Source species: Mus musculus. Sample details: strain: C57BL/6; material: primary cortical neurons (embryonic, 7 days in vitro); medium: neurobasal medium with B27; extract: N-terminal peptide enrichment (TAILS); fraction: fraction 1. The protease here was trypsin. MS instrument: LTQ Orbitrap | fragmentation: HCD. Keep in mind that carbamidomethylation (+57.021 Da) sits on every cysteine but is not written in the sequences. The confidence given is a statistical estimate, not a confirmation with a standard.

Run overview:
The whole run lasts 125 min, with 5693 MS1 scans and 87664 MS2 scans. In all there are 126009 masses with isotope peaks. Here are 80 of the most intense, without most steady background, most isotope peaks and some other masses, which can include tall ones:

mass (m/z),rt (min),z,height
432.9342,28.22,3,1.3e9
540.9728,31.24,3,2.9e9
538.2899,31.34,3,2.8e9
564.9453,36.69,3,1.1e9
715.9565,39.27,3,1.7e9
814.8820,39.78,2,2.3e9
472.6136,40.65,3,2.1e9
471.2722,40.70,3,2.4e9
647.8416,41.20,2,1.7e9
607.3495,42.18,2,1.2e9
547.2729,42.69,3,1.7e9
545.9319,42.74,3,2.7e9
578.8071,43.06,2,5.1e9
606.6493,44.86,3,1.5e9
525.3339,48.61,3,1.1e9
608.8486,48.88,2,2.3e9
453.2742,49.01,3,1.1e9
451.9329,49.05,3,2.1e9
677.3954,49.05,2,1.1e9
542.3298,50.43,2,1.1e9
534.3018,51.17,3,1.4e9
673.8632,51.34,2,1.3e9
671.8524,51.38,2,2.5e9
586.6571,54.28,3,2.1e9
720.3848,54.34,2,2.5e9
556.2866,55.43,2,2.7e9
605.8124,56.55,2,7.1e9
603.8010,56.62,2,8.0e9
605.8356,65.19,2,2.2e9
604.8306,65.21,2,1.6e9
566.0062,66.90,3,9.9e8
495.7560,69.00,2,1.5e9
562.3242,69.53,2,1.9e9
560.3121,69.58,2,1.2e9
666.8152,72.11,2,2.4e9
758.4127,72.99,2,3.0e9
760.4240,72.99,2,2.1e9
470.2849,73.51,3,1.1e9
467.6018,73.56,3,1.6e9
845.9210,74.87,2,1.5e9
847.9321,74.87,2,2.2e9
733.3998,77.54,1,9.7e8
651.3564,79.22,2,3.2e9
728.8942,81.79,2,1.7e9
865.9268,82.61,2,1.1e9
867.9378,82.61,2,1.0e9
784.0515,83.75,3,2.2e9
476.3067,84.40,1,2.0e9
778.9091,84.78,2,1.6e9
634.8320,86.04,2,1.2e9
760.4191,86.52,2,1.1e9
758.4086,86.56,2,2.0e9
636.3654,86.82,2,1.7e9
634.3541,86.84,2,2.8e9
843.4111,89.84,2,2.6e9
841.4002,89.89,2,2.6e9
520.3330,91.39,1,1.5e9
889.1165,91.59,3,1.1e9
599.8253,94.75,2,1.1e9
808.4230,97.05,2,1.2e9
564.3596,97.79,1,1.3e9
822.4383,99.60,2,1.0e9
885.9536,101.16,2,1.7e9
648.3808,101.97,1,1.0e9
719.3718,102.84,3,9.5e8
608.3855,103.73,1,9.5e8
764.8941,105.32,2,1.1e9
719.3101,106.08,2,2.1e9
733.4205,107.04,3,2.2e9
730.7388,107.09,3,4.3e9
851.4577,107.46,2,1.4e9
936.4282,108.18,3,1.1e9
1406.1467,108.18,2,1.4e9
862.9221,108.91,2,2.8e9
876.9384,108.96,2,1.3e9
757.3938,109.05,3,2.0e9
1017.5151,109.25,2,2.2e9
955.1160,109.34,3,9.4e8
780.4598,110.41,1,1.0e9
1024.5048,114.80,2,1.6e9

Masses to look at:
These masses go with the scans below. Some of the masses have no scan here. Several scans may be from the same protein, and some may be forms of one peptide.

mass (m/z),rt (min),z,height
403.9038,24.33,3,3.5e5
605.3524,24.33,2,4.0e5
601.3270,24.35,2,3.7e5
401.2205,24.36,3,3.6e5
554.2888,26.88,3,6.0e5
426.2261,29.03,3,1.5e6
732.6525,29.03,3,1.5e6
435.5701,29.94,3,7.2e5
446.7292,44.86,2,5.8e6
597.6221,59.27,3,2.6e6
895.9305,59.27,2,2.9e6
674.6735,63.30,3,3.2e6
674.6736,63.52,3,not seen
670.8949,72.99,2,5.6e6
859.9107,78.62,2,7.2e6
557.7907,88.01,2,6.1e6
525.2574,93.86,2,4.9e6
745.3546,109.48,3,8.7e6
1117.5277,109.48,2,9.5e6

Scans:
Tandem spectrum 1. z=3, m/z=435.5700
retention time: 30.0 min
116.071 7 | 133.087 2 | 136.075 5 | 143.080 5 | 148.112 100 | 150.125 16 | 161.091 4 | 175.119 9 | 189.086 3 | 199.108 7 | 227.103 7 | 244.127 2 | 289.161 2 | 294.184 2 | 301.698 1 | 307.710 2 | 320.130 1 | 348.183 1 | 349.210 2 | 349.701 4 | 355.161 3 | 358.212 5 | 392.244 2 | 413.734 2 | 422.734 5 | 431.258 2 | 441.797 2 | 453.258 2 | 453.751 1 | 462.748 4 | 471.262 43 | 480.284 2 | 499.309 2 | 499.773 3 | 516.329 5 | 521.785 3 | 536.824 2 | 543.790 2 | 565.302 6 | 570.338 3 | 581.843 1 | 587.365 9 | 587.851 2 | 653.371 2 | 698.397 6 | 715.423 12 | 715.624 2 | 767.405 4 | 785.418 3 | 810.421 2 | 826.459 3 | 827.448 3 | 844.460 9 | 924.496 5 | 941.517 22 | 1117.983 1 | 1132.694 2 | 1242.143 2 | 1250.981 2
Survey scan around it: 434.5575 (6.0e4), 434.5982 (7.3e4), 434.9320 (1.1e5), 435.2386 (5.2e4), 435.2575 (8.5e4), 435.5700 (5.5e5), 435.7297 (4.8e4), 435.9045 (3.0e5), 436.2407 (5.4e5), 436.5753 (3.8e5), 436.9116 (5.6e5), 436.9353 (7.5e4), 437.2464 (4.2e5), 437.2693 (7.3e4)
Ion assignments: 175.119 = y1 | 289.161 = y2 | 516.329 = y4 | 587.365 = y5 | 294.184 = y5(2+) | 715.423 = y6 | 358.212 = y6(2+) | 844.460 = y7 | 422.734 = y7(2+) | 941.517 = y8 | 471.262 = y8(2+) | 521.785 = y9(2+) | 565.302 = y10(2+) | 570.338 = y5-NH3 | 698.397 = y6-NH3 | 349.701 = y6-NH3(2+) | 826.459 = y7-H2O | 827.448 = y7-NH3 | 413.734 = y7-H2O(2+) | 924.496 = y8-NH3 | 462.748 = y8-NH3(2+) | 499.773 = b9-H2O(2+) | 148.112 = a1 | 143.080 = internal AA | 161.091 = internal ST-CO | 189.086 = internal ST | 199.108 = internal TP | 227.103 = internal PE | 355.161 = internal PEQ
Peptide: [Dimethyl]-FSTPEQAAK[Dimethyl]NR, 90%
From: Heterogeneous nuclear ribonucleoprotein L (Hnrnpl, G5E924)

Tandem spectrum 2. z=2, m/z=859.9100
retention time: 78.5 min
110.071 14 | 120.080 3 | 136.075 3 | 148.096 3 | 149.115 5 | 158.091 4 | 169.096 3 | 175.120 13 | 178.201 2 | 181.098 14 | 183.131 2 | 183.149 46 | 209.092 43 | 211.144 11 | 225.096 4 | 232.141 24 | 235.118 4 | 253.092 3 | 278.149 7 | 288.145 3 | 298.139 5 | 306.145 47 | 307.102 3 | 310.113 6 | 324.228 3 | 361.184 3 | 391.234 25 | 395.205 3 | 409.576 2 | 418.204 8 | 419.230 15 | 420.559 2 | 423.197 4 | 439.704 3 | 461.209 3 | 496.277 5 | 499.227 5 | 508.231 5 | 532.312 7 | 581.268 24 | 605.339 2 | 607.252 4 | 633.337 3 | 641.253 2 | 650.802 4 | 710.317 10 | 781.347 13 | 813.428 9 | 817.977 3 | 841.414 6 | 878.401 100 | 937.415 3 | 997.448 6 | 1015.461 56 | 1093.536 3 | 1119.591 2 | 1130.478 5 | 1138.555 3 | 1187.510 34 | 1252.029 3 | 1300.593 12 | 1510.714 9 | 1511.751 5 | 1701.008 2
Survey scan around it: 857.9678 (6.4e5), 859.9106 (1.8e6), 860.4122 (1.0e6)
Ion assignments: 175.120 = y1 | 232.141 = y2 | 361.184 = y3 | 418.204 = y4 | 581.268 = y5 | 710.317 = y6 | 781.347 = y7 | 878.401 = y8 | 439.704 = y8(2+) | 1015.461 = y9 | 508.231 = y9(2+) | 1130.478 = y10 | 1187.510 = y11 | 1300.593 = y12 | 650.802 = y12(2+) | 1510.714 = y14 | 209.092 = b2 | 306.145 = b3 | 419.230 = b4 | 532.312 = b5 | 841.414 = b8 | 1138.555 = b11 | 158.091 = y1-NH3 | 997.448 = y9-H2O | 499.227 = y9-H2O(2+) | 181.098 = a2 | 278.149 = a3 | 391.234 = a4 | 813.428 = a8 | 169.096 = internal PA | 183.149 = internal PL-CO | 211.144 = internal PL | 225.096 = internal DH-CO | 235.118 = internal HP | 253.092 = internal DH | 298.139 = internal PAE | 310.113 = internal GDH | 324.228 = internal PLL | 423.197 = internal LGDH | 496.277 = internal PLLGD | 633.337 = internal PLLGDH | 110.071 = Imm-H | 136.075 = Imm-Y
Peptide: [Gln->pyro-Glu]-QPPLLGDHPAEYGEGR, 99%
From: Heterogeneous nuclear ribonucleoprotein L (Hnrnpl, G5E924)

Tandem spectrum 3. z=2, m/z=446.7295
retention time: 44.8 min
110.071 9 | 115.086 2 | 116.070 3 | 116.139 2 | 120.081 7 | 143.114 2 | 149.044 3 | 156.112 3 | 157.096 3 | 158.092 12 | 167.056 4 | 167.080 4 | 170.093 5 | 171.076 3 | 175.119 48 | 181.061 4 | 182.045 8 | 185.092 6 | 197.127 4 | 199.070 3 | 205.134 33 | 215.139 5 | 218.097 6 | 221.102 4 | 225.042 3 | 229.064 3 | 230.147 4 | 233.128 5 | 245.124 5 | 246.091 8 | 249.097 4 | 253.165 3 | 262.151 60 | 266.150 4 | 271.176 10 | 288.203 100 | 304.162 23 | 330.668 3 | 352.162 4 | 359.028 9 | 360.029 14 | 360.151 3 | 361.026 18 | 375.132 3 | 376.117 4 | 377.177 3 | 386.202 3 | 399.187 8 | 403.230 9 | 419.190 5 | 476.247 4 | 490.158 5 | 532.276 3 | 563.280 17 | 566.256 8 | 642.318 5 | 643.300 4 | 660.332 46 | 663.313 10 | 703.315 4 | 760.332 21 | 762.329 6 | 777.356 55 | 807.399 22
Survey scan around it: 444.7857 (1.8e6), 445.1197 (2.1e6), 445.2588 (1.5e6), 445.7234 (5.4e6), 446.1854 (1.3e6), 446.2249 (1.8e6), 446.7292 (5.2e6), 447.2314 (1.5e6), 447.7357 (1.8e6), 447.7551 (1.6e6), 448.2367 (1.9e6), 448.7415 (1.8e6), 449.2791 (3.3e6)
Ion assignments: 175.119 = y1 | 262.151 = y2 | 377.177 = y3 | 476.247 = y4 | 563.280 = y5 | 660.332 = y6 | 330.668 = y6(2+) | 807.399 = y7 | 233.128 = b2 | 158.092 = y1-NH3 | 245.124 = y2-NH3 | 360.151 = y3-NH3 | 642.318 = y6-H2O | 643.300 = y6-NH3 | 205.134 = a2 | 399.187 = internal PSVD | 120.081 = Imm-F
Peptide: [Dimethyl]-GFPSVDSR, 90%
From: Heterogeneous nuclear ribonucleoprotein L (Hnrnpl, G5E924)

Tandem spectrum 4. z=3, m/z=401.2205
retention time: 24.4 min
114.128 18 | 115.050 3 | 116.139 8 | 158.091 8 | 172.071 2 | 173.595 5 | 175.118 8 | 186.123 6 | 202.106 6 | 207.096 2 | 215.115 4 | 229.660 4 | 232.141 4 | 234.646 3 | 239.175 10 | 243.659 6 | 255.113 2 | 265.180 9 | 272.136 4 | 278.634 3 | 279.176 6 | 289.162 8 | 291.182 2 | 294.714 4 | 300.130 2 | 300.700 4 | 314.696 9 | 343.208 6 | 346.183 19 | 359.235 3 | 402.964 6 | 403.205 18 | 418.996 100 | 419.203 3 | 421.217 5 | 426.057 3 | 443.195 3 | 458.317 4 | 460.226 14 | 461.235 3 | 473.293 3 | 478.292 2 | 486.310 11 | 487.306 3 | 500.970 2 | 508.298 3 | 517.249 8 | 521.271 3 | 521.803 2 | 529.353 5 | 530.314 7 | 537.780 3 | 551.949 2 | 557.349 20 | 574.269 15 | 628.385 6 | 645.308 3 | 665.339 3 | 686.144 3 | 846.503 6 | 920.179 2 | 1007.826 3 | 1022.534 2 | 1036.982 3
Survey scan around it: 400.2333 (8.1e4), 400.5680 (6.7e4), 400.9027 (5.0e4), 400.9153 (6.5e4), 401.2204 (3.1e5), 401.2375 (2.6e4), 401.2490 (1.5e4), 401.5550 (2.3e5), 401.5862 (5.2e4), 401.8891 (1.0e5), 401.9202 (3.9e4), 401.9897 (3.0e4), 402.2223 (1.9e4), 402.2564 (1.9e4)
Ion assignments: 175.118 = y1 | 232.141 = y2 | 289.162 = y3 | 346.183 = y4 | 173.595 = y4(2+) | 403.205 = y5 | 202.106 = y5(2+) | 460.226 = y6 | 517.249 = y7 | 574.269 = y8 | 645.308 = y9 | 537.780 = y13(2+) | 486.310 = b4 | 243.659 = b4(2+) | 557.349 = b5 | 279.176 = b5(2+) | 628.385 = b6 | 314.696 = b6(2+) | 343.208 = b7(2+) | 158.091 = y1-NH3 | 215.115 = y2-NH3 | 272.136 = y3-NH3 | 443.195 = y6-NH3 | 458.317 = a4 | 529.353 = a5 | 115.050 = internal GG | 172.071 = internal GGG
Peptide: [Dimethyl]-VK[Dimethyl]MAAAGGGGGGGR, 90%
From: Heterogeneous nuclear ribonucleoprotein L (Hnrnpl, G5E924)

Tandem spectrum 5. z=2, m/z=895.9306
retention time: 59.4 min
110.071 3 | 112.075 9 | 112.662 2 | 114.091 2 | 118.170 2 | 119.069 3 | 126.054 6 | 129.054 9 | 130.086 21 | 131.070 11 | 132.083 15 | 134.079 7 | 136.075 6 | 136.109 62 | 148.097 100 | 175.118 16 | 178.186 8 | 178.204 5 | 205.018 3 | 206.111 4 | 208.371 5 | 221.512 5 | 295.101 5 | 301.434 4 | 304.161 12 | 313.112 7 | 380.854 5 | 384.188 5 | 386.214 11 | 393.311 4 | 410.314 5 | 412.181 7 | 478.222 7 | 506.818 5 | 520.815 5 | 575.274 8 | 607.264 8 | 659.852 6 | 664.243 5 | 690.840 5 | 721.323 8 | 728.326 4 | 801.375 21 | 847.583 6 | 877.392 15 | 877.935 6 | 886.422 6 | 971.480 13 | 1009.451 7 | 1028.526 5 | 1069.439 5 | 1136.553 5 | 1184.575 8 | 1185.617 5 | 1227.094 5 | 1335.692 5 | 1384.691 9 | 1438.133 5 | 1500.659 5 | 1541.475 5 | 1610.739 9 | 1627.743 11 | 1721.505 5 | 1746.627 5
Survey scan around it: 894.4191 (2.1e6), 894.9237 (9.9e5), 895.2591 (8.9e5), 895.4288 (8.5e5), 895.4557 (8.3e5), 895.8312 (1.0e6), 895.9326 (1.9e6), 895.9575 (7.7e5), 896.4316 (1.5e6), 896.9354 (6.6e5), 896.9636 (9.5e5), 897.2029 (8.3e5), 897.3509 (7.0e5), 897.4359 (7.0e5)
Ion assignments: 175.118 = y1 | 304.161 = y2 | 575.274 = y5 | 801.375 = y7 | 971.480 = y9 | 1184.575 = y11 | 1627.743 = y15 | 478.222 = b4 | 607.264 = b5 | 1610.739 = y15-NH3 | 136.109 = a1
Peptide: [Dimethyl:2H(4)]-MQDAENVAVPEAAEER, 90%
From: Eukaryotic translation initiation factor 3 subunit B (Eif3b, Q8JZQ9)

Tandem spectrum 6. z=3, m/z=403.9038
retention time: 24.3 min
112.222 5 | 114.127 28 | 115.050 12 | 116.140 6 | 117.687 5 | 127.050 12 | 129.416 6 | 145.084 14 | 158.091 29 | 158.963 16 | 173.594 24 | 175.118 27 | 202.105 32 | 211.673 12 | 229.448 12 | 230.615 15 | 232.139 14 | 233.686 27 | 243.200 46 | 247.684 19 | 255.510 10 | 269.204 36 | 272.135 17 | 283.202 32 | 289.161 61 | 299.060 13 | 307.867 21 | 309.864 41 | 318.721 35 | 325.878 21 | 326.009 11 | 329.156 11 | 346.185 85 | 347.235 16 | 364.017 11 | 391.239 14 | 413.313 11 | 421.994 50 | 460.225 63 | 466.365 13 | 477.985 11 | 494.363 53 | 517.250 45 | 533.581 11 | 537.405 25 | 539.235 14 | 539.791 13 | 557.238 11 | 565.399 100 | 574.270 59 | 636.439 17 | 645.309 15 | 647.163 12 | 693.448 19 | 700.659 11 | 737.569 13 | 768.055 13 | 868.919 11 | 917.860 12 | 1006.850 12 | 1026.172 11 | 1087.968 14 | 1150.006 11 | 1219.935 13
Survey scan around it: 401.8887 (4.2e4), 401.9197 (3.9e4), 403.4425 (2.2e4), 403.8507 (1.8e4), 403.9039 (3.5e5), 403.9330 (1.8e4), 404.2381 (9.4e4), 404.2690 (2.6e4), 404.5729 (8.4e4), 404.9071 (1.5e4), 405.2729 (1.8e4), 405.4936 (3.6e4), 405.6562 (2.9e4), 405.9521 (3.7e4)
Against scan 4, the neutral mass is about 8.05 Da heavier. Shared peaks include that scan's y3, y4, y4(2+), y5(2+), y6, y7, y8 and y9. Moved by the same mass, divided by the ion's charge: that scan's b4 to 494.363, b4(2+) to 247.684, b5 to 565.399, b5(2+) to 283.202, b6 to 636.439.
Ion assignments: 175.118 = y1 | 232.139 = y2 | 289.161 = y3 | 145.084 = y3(2+) | 346.185 = y4 | 173.594 = y4(2+) | 202.105 = y5(2+) | 460.225 = y6 | 230.615 = y6(2+) | 517.250 = y7 | 574.270 = y8 | 645.309 = y9 | 539.791 = y13(2+) | 494.363 = b4 | 247.684 = b4(2+) | 565.399 = b5 | 283.202 = b5(2+) | 636.439 = b6 | 318.721 = b6(2+) | 693.448 = b7 | 347.235 = b7(2+) | 158.091 = y1-NH3 | 272.135 = y3-NH3 | 329.156 = y4-NH3 | 557.238 = y8-NH3 | 466.365 = a4 | 537.405 = a5 | 115.050 = internal GG
Peptide: [Dimethyl:2H(4)]-VK[Dimethyl:2H(4)]MAAAGGGGGGGR, 90%
From: Heterogeneous nuclear ribonucleoprotein L (Hnrnpl, G5E924)

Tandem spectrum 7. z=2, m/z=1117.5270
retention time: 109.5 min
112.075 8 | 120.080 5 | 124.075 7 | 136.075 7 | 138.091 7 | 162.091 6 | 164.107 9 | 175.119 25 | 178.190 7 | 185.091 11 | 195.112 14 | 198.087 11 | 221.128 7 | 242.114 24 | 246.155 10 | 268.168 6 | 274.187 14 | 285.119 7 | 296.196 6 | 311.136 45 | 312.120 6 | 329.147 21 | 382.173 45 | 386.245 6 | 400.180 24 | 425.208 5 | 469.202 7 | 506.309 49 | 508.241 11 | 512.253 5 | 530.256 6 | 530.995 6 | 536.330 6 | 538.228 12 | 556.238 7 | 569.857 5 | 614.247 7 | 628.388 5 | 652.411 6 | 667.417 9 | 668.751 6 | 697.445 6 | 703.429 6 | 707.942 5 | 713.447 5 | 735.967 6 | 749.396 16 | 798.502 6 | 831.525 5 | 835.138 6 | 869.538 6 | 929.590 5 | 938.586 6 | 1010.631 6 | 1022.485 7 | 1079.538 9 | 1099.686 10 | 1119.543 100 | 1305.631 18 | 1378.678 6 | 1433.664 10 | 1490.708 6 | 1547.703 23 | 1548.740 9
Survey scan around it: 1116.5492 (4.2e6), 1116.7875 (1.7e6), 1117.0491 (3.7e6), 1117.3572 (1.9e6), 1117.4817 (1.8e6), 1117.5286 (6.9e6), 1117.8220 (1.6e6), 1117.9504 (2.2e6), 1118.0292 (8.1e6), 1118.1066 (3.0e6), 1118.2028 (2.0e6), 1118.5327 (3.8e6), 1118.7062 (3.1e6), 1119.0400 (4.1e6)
Ion assignments: 175.119 = y1 | 246.155 = y2 | 506.309 = y4 | 749.396 = y7 | 1022.485 = y10 | 1119.543 = y11 | 1305.631 = y12 | 1433.664 = y14 | 1490.708 = y15 | 1547.703 = y16 | 185.091 = b2 | 242.114 = b3 | 329.147 = b4 | 400.180 = b5 | 311.136 = b4-H2O | 382.173 = b5-H2O | 469.202 = b6-H2O | 556.238 = b7-H2O | 120.080 = Imm-F
Peptide: [Acetyl]-AAGSASSLGGGAWPGSEAGDFLAR, 99%
From: 40-kDa huntingtin-associated protein (F8a1, Q00558)

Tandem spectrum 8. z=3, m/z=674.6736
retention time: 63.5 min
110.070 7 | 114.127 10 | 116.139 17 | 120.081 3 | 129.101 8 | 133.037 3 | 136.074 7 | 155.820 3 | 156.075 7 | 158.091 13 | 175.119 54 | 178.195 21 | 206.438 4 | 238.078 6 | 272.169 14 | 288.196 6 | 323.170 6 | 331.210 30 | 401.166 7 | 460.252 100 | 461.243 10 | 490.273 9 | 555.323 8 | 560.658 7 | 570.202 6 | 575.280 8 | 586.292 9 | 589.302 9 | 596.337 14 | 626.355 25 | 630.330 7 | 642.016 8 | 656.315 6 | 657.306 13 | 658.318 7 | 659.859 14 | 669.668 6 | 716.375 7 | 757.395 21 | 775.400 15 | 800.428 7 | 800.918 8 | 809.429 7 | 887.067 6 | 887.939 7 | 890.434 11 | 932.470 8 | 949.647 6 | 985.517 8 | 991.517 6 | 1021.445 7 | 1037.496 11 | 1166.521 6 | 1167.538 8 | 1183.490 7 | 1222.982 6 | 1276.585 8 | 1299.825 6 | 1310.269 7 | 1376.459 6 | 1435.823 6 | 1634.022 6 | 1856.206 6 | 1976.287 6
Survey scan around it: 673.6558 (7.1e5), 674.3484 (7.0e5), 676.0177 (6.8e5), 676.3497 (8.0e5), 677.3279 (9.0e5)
Ion assignments: 175.119 = y1 | 461.243 = y4 | 589.302 = y5 | 775.400 = y7 | 890.434 = y8 | 1037.496 = y9 | 1166.521 = y10 | 555.323 = b5 | 626.355 = b6 | 757.395 = b7 | 985.517 = b9 | 158.091 = y1-NH3 | 120.081 = Imm-F
Peptide: K[Dimethyl]NGVQAMVEFDSVQSAQR, 55%
From: Heterogeneous nuclear ribonucleoprotein L (Hnrnpl, G5E924), if the peptide is right

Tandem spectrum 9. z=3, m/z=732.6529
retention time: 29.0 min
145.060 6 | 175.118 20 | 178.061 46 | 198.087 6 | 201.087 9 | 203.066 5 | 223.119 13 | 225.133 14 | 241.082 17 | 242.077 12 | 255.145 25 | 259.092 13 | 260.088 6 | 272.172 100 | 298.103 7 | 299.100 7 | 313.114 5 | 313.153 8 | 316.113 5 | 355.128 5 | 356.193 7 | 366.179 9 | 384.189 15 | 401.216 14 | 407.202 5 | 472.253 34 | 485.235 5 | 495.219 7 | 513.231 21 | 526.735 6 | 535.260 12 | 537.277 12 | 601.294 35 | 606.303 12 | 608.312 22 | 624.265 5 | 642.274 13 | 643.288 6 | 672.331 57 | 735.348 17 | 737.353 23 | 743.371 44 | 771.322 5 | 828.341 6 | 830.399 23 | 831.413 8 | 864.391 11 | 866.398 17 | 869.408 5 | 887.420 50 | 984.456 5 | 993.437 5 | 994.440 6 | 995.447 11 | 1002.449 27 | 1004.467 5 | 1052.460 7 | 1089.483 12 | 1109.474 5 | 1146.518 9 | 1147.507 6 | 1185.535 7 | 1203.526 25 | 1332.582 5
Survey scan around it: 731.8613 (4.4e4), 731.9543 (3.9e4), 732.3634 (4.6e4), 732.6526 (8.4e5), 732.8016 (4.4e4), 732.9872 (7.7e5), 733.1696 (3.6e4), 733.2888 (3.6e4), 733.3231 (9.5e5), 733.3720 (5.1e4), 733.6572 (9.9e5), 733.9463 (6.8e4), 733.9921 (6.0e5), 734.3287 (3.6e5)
Ion assignments: 175.118 = y1 | 272.172 = y2 | 401.216 = y3 | 472.253 = y4 | 601.294 = y5 | 672.331 = y6 | 743.371 = y7 | 830.399 = y8 | 887.420 = y9 | 1002.449 = y10 | 1089.483 = y11 | 1146.518 = y12 | 1203.526 = y13 | 1332.582 = y14 | 223.119 = b2 | 407.202 = b4 | 535.260 = b6 | 606.303 = b7 | 735.348 = b8 | 864.391 = b9 | 993.437 = b10 | 255.145 = y2-NH3 | 384.189 = y3-NH3 | 869.408 = y9-H2O | 984.456 = y10-H2O | 1185.535 = y13-H2O | 145.060 = internal GS | 201.087 = internal AE | 203.066 = internal SD | 241.082 = internal EE-H2O | 242.077 = internal GSD-H2O | 259.092 = internal EE | 260.088 = internal GSD | 298.103 = internal EEG-H2O | 313.153 = internal PSAG | 316.113 = internal EEG | 513.231 = internal PSAGAE | 994.440 = b10 isotope
Peptide: [Dimethyl]-GHPSAGAEEEGGSDGSAAEAEPR, 90%
From: Eukaryotic translation initiation factor 3 subunit B (Eif3b, Q8JZQ9)

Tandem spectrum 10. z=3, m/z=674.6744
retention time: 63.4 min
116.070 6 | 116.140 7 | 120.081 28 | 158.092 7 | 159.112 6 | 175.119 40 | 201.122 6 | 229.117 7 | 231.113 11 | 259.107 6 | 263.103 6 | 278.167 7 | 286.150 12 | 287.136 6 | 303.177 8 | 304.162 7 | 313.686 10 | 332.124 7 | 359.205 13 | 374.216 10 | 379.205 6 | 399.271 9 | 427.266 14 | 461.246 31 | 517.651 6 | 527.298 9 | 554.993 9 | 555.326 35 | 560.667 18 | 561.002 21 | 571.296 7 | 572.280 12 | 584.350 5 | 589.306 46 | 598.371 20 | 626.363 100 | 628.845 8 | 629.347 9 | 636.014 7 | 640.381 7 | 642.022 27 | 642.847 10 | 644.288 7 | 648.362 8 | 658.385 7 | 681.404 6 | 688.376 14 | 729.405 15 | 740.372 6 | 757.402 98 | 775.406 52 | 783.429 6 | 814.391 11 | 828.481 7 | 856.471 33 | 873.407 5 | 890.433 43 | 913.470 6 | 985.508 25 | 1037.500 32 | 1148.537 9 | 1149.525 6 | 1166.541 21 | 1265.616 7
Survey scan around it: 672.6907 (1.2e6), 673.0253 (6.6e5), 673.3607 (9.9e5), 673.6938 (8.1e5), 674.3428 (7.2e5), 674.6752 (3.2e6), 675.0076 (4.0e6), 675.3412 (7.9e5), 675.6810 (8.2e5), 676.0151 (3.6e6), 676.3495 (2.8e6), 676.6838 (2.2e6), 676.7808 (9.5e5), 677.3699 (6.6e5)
Ion assignments: 175.119 = y1 | 303.177 = y2 | 374.216 = y3 | 461.246 = y4 | 589.306 = y5 | 688.376 = y6 | 775.406 = y7 | 890.433 = y8 | 1037.500 = y9 | 1166.541 = y10 | 1265.616 = y11 | 427.266 = b4 | 555.326 = b5 | 278.167 = b5(2+) | 626.363 = b6 | 313.686 = b6(2+) | 757.402 = b7 | 379.205 = b7(2+) | 856.471 = b8 | 985.508 = b9 | 158.092 = y1-NH3 | 286.150 = y2-NH3 | 571.296 = y5-H2O | 572.280 = y5-NH3 | 873.407 = y8-NH3 | 1148.537 = y10-H2O | 1149.525 = y10-NH3 | 740.372 = b7-NH3 | 399.271 = a4 | 598.371 = a6 | 729.405 = a7 | 828.481 = a8 | 201.122 = internal VE-CO | 229.117 = internal VE | 263.103 = internal FD | 287.136 = internal QSA | 120.081 = Imm-F
Peptide: K[Dimethyl]NGVQAMVEFDSVQSAQR, 80% or [Dimethyl]-KNGVQAMVEFDSVQSAQR, 5%
From: Heterogeneous nuclear ribonucleoprotein L (Hnrnpl, G5E924)

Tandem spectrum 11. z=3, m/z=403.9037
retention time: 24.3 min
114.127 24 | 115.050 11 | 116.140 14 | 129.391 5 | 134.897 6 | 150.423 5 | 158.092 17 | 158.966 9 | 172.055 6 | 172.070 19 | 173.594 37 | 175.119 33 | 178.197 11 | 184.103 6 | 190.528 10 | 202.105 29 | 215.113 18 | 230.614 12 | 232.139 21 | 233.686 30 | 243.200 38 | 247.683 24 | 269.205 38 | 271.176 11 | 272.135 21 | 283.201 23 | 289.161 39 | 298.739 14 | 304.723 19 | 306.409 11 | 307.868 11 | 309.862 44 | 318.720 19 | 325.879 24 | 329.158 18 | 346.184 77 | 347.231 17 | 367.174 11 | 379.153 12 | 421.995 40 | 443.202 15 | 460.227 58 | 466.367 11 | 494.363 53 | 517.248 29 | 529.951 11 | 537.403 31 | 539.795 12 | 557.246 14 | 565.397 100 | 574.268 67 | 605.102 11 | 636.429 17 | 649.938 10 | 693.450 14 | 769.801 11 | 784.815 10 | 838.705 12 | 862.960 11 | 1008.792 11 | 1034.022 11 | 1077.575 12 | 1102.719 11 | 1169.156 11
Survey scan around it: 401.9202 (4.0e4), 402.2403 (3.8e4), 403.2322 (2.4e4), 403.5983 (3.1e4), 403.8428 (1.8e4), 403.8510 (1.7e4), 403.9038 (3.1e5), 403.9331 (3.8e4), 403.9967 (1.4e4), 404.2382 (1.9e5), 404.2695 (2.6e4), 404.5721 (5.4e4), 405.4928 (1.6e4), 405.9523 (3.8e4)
The same precursor as scan 6 and at about the same time. Recurring here: scan 6's y4, y4(2+), y5(2+), y6, y6(2+), y7, y8 and y13(2+).
Ion assignments: 175.119 = y1 | 232.139 = y2 | 289.161 = y3 | 346.184 = y4 | 173.594 = y4(2+) | 202.105 = y5(2+) | 460.227 = y6 | 230.614 = y6(2+) | 517.248 = y7 | 574.268 = y8 | 539.795 = y13(2+) | 494.363 = b4 | 247.683 = b4(2+) | 565.397 = b5 | 283.201 = b5(2+) | 636.429 = b6 | 318.720 = b6(2+) | 693.450 = b7 | 347.231 = b7(2+) | 158.092 = y1-NH3 | 215.113 = y2-NH3 | 272.135 = y3-NH3 | 329.158 = y4-NH3 | 443.202 = y6-NH3 | 557.246 = y8-NH3 | 466.367 = a4 | 537.403 = a5 | 115.050 = internal GG | 172.070 = internal GGG
Peptide: [Dimethyl:2H(4)]-VK[Dimethyl:2H(4)]MAAAGGGGGGGR, 90%
From: Heterogeneous nuclear ribonucleoprotein L (Hnrnpl, G5E924)

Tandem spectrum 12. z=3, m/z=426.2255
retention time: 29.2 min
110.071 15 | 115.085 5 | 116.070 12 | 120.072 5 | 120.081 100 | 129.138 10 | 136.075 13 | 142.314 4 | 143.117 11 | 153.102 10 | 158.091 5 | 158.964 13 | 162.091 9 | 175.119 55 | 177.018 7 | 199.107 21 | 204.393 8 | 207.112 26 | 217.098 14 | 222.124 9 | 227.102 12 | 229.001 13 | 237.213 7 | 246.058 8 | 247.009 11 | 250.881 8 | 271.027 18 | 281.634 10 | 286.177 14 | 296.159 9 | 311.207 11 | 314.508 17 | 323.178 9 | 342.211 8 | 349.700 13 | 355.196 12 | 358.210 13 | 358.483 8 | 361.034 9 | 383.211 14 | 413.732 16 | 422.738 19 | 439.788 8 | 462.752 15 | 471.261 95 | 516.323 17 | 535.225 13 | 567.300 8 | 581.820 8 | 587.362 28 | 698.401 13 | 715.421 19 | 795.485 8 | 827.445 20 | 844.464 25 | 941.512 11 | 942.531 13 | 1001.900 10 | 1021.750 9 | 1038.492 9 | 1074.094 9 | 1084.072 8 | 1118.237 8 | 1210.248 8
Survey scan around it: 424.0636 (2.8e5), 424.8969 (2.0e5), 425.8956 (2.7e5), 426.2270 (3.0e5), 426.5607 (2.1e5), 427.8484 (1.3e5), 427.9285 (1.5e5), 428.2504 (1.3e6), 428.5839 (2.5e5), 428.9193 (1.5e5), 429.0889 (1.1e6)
Against scan 1, the neutral mass is about 28.03 Da lighter. Recurring here: scan 1's y4, y5, y6, y6(2+), y7, y7(2+), y8 and y8(2+).
Ion assignments: 175.119 = y1 | 516.323 = y4 | 587.362 = y5 | 715.421 = y6 | 358.210 = y6(2+) | 844.464 = y7 | 422.738 = y7(2+) | 941.512 = y8 | 471.261 = y8(2+) | 314.508 = y8(3+) | 158.091 = y1-NH3 | 698.401 = y6-NH3 | 349.700 = y6-NH3(2+) | 827.445 = y7-NH3 | 413.732 = y7-H2O(2+) | 462.752 = y8-NH3(2+) | 217.098 = b2-H2O | 207.112 = a2 | 199.107 = internal TP | 227.102 = internal PE | 342.211 = internal AK[Dimethyl]N | 120.081 = Imm-F
Peptide: FSTPEQAAK[Dimethyl]NR, 85%
From: Heterogeneous nuclear ribonucleoprotein L (Hnrnpl, G5E924)

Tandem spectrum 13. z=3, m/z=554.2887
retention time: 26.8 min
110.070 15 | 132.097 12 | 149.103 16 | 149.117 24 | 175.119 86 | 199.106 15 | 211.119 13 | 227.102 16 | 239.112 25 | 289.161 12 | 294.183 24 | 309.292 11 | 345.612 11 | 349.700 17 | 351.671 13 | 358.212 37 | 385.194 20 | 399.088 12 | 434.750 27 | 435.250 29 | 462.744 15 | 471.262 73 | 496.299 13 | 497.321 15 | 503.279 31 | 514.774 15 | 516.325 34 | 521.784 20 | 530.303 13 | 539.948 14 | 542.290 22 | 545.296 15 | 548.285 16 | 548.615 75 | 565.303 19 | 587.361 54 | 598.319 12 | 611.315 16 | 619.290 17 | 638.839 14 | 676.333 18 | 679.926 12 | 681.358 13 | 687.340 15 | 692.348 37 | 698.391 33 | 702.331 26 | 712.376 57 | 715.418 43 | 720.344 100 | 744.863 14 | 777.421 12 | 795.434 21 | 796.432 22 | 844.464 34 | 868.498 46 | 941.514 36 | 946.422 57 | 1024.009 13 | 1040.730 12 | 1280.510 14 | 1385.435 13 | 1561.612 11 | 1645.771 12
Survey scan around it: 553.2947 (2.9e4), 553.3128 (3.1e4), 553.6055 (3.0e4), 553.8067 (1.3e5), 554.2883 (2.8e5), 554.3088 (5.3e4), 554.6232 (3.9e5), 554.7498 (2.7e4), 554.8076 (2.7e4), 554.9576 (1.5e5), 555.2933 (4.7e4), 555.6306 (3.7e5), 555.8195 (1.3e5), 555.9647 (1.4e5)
Against scan 1, the neutral mass is about 356.16 Da heavier. Shared peaks include that scan's y5(2+), y6, y6(2+), y7, y8, y8(2+), y9(2+) and y10(2+).
Ion assignments: 175.119 = y1 | 289.161 = y2 | 516.325 = y4 | 587.361 = y5 | 294.183 = y5(2+) | 715.418 = y6 | 358.212 = y6(2+) | 844.464 = y7 | 941.514 = y8 | 471.262 = y8(2+) | 521.784 = y9(2+) | 565.303 = y10(2+) | 638.839 = y11(2+) | 385.194 = b3 | 619.290 = b5 | 720.344 = b6 | 946.422 = b8 | 698.391 = y6-NH3 | 349.700 = y6-NH3(2+) | 462.744 = y8-NH3(2+) | 702.331 = b6-H2O | 351.671 = b6-H2O(2+) | 692.348 = a6 | 548.285 = p-H2O(3+) | 548.615 = p-NH3(3+) | 199.106 = internal TP | 227.102 = internal PE
Peptide: NNRFSTPEQAAK[Dimethyl]NR, 90%
From: Heterogeneous nuclear ribonucleoprotein L (Hnrnpl, G5E924)

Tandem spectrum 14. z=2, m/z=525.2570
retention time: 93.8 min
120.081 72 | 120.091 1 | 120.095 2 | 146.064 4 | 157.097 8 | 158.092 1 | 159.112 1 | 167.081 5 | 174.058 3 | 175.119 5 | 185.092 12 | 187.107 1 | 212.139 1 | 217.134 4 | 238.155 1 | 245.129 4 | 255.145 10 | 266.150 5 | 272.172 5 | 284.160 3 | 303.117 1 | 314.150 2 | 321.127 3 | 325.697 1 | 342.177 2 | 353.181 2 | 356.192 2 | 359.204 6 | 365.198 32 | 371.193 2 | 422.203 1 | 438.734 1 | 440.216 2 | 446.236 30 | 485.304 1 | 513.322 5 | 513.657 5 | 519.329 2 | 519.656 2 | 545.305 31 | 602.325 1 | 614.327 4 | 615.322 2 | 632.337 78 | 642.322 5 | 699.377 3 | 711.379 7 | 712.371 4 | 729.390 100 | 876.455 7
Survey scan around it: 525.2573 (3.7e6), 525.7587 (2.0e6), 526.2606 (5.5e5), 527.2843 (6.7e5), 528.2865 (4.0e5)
Ion assignments: 175.119 = y1 | 272.172 = y2 | 359.204 = y3 | 446.236 = y4 | 545.305 = y5 | 632.337 = y6 | 729.390 = y7 | 365.198 = y7(2+) | 876.455 = y8 | 438.734 = y8(2+) | 174.058 = b1 | 321.127 = b2 | 158.092 = y1-NH3 | 255.145 = y2-NH3 | 342.177 = y3-NH3 | 614.327 = y6-H2O | 711.379 = y7-H2O | 356.192 = y7-H2O(2+) | 303.117 = b2-H2O | 146.064 = a1 | 157.097 = internal PS-CO | 159.112 = internal SV-CO | 167.081 = internal PS-H2O | 185.092 = internal PS | 187.107 = internal SV | 217.134 = internal FP-CO | 245.129 = internal FP | 266.150 = internal PSV-H2O | 284.160 = internal PSV | 371.193 = internal PSVS | 120.081 = Imm-F
Peptide: [Acetyl]-MFPSVSSPR, 99%
From: Nuclear pore complex protein Nup133 (Nup133, Q8R0G9)

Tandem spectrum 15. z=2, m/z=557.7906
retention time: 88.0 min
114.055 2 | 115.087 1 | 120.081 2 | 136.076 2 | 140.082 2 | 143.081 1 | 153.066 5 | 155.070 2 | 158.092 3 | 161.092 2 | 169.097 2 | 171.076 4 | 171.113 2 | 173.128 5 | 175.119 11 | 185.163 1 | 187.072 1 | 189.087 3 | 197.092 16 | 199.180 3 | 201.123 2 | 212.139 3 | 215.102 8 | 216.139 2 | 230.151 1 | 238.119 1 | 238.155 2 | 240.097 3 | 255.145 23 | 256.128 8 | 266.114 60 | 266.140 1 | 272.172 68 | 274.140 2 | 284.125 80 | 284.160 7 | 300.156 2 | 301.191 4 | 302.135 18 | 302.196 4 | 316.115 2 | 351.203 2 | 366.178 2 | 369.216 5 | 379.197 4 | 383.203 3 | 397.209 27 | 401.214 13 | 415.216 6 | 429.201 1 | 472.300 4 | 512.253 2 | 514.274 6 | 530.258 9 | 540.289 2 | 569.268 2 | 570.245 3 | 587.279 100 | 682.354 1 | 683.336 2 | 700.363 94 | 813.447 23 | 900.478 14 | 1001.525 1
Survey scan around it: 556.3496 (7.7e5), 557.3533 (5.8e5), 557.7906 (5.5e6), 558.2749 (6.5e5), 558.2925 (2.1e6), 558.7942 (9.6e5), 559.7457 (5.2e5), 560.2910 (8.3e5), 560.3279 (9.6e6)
Ion assignments: 175.119 = y1 | 272.172 = y2 | 401.214 = y3 | 530.258 = y4 | 587.279 = y5 | 700.363 = y6 | 813.447 = y7 | 900.478 = y8 | 1001.525 = y9 | 114.055 = b1 | 215.102 = b2 | 302.135 = b3 | 415.216 = b4 | 158.092 = y1-NH3 | 255.145 = y2-NH3 | 383.203 = y3-H2O | 569.268 = y5-H2O | 682.354 = y6-H2O | 683.336 = y6-NH3 | 197.092 = b2-H2O | 284.125 = b3-H2O | 397.209 = b4-H2O | 274.140 = a3 | 161.092 = internal TS-CO | 171.076 = internal TS-H2O | 171.113 = internal LG | 173.128 = internal SI-CO | 187.072 = internal GE | 189.087 = internal TS | 201.123 = internal SI | 300.156 = internal LGE | 316.115 = internal GEE | 429.201 = internal LGEE
Peptide: [Acetyl]-ATSILGEEPR, 50% or [Acetyl]-ATSLLGEEPR, 50%
From: Transcription factor Sp9 (Sp9, Q64HY3)

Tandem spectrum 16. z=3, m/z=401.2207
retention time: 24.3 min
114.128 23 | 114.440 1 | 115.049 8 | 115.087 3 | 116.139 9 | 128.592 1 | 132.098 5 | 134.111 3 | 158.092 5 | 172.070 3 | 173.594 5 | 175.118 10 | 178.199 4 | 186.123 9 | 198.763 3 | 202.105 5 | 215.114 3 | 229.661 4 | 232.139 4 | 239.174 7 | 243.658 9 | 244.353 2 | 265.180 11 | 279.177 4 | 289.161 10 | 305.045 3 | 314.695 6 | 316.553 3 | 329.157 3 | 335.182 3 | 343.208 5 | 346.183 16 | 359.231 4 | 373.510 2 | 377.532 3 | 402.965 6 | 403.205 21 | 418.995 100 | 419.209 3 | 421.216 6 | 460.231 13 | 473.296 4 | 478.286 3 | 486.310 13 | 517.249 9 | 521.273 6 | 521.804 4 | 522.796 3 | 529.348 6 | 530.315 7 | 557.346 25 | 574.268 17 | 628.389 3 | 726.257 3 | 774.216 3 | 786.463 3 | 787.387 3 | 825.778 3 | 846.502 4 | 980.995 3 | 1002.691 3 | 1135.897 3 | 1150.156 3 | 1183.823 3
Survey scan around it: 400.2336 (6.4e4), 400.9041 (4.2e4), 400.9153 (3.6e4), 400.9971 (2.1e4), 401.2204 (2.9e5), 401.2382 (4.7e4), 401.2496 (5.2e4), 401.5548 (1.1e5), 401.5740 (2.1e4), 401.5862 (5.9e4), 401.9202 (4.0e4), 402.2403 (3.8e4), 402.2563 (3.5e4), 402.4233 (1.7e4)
Same precursor as scan 4 and at about the same time. The peaks in common include scan 4's y3, y4, y4(2+), y5, y5(2+), y6, y7 and y8.
Ion assignments: 175.118 = y1 | 232.139 = y2 | 289.161 = y3 | 346.183 = y4 | 173.594 = y4(2+) | 403.205 = y5 | 202.105 = y5(2+) | 460.231 = y6 | 517.249 = y7 | 574.268 = y8 | 787.387 = y11 | 486.310 = b4 | 243.658 = b4(2+) | 557.346 = b5 | 279.177 = b5(2+) | 628.389 = b6 | 314.695 = b6(2+) | 343.208 = b7(2+) | 158.092 = y1-NH3 | 215.114 = y2-NH3 | 329.157 = y4-NH3 | 529.348 = a5 | 172.070 = internal GGG
Peptide: [Dimethyl]-VK[Dimethyl]MAAAGGGGGGGR, 90%
From: Heterogeneous nuclear ribonucleoprotein L (Hnrnpl, G5E924)

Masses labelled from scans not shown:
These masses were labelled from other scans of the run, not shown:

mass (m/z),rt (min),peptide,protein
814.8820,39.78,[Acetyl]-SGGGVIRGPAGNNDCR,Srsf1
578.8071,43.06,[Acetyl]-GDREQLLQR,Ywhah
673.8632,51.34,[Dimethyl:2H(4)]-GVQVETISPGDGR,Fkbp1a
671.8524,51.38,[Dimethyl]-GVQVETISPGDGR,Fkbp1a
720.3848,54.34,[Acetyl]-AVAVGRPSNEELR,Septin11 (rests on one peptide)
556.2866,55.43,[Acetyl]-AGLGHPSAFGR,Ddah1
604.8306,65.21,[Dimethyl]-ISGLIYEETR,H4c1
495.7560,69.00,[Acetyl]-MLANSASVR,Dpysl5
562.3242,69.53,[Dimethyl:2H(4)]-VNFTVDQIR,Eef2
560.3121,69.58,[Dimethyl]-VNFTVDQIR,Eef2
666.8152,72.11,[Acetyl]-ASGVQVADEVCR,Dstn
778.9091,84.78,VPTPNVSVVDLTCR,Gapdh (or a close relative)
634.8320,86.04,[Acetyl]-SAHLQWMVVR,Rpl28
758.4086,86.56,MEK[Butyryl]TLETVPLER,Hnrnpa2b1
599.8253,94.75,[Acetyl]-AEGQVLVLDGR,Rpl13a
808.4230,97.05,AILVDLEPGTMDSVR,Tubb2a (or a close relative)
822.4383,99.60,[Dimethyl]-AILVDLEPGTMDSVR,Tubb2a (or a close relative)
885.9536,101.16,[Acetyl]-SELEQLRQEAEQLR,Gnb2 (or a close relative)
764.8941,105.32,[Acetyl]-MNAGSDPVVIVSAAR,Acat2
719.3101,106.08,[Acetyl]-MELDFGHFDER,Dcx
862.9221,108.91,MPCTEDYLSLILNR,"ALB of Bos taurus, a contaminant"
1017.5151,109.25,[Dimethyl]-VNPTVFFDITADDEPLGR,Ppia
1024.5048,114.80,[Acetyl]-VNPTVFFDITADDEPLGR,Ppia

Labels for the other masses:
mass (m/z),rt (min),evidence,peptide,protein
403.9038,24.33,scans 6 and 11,[Dimethyl:2H(4)]-VK[Dimethyl:2H(4)]MAAAGGGGGGGR,Hnrnpl
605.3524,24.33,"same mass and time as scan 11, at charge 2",[Dimethyl:2H(4)]-VK[Dimethyl:2H(4)]MAAAGGGGGGGR,Hnrnpl
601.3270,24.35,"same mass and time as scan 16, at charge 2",[Dimethyl]-VK[Dimethyl]MAAAGGGGGGGR,Hnrnpl
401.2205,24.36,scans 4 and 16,[Dimethyl]-VK[Dimethyl]MAAAGGGGGGGR,Hnrnpl
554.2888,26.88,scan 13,NNRFSTPEQAAK[Dimethyl]NR,Hnrnpl
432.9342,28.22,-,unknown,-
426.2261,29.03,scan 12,FSTPEQAAK[Dimethyl]NR,Hnrnpl
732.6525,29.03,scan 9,[Dimethyl]-GHPSAGAEEEGGSDGSAAEAEPR,Eif3b
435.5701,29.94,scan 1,[Dimethyl]-FSTPEQAAK[Dimethyl]NR,Hnrnpl
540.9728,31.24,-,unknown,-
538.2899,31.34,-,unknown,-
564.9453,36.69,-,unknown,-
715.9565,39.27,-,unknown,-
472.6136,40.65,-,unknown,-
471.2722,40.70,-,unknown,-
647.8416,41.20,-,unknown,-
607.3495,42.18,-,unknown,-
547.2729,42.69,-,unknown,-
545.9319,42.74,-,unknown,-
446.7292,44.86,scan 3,[Dimethyl]-GFPSVDSR,Hnrnpl
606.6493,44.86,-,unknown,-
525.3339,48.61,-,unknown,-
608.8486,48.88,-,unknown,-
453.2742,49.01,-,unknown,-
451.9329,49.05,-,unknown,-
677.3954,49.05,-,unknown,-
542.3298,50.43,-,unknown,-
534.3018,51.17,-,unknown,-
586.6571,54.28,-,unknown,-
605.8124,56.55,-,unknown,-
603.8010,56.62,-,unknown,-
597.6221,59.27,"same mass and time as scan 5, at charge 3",[Dimethyl:2H(4)]-MQDAENVAVPEAAEER,Eif3b
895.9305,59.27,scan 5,[Dimethyl:2H(4)]-MQDAENVAVPEAAEER,Eif3b
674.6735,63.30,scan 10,K[Dimethyl]NGVQAMVEFDSVQSAQR (site uncertain),Hnrnpl
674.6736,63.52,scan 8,K[Dimethyl]NGVQAMVEFDSVQSAQR (uncertain),"Hnrnpl, if the peptide is right"
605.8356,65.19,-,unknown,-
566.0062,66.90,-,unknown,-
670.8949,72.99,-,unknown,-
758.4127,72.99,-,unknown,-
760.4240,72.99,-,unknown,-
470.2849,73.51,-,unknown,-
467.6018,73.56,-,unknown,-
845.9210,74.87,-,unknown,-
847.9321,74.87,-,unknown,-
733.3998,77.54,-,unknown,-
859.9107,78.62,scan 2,[Gln->pyro-Glu]-QPPLLGDHPAEYGEGR,Hnrnpl
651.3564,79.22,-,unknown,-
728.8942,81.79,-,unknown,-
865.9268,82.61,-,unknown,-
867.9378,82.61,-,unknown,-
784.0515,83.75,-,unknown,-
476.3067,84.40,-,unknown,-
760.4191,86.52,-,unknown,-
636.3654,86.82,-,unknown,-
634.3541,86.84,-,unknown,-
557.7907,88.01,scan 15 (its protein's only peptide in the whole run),[Acetyl]-ATSILGEEPR (I or L uncertain),Sp9 (rests on one peptide)
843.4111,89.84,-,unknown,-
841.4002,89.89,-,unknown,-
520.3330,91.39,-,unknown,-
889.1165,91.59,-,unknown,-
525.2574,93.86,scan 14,[Acetyl]-MFPSVSSPR,Nup133
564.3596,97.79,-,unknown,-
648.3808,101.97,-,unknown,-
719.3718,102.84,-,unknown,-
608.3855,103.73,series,"probably a PEG-type polymer or detergent, one of a series 44.026 Da apart in neutral mass",-
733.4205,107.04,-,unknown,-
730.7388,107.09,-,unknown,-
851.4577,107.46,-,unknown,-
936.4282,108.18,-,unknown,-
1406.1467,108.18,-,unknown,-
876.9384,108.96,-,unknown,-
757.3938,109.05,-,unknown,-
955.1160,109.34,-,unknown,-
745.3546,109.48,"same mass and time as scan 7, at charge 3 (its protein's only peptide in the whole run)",[Acetyl]-AAGSASSLGGGAWPGSEAGDFLAR,F8a1 (rests on one peptide)
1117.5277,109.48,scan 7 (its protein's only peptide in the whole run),[Acetyl]-AAGSASSLGGGAWPGSEAGDFLAR,F8a1 (rests on one peptide)
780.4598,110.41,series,"probably a PEG-type polymer or detergent, one of a series 44.026 Da apart in neutral mass",-

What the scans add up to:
- Scans 1, 2, 3, 4, 6, 10, 11, 12, 13 and 16: 6 peptides of Heterogeneous nuclear ribonucleoprotein L (Hnrnpl, G5E924). These scans cover residues 25-38, 218-235, 295-318 and 508-521 of its 615 residues. Scan 8 may belong here too.
- Scans 5 and 9: 2 peptides of Eukaryotic translation initiation factor 3 subunit B (Eif3b, Q8JZQ9). These scans cover residues 1-16 and 108-130 of its 803 residues.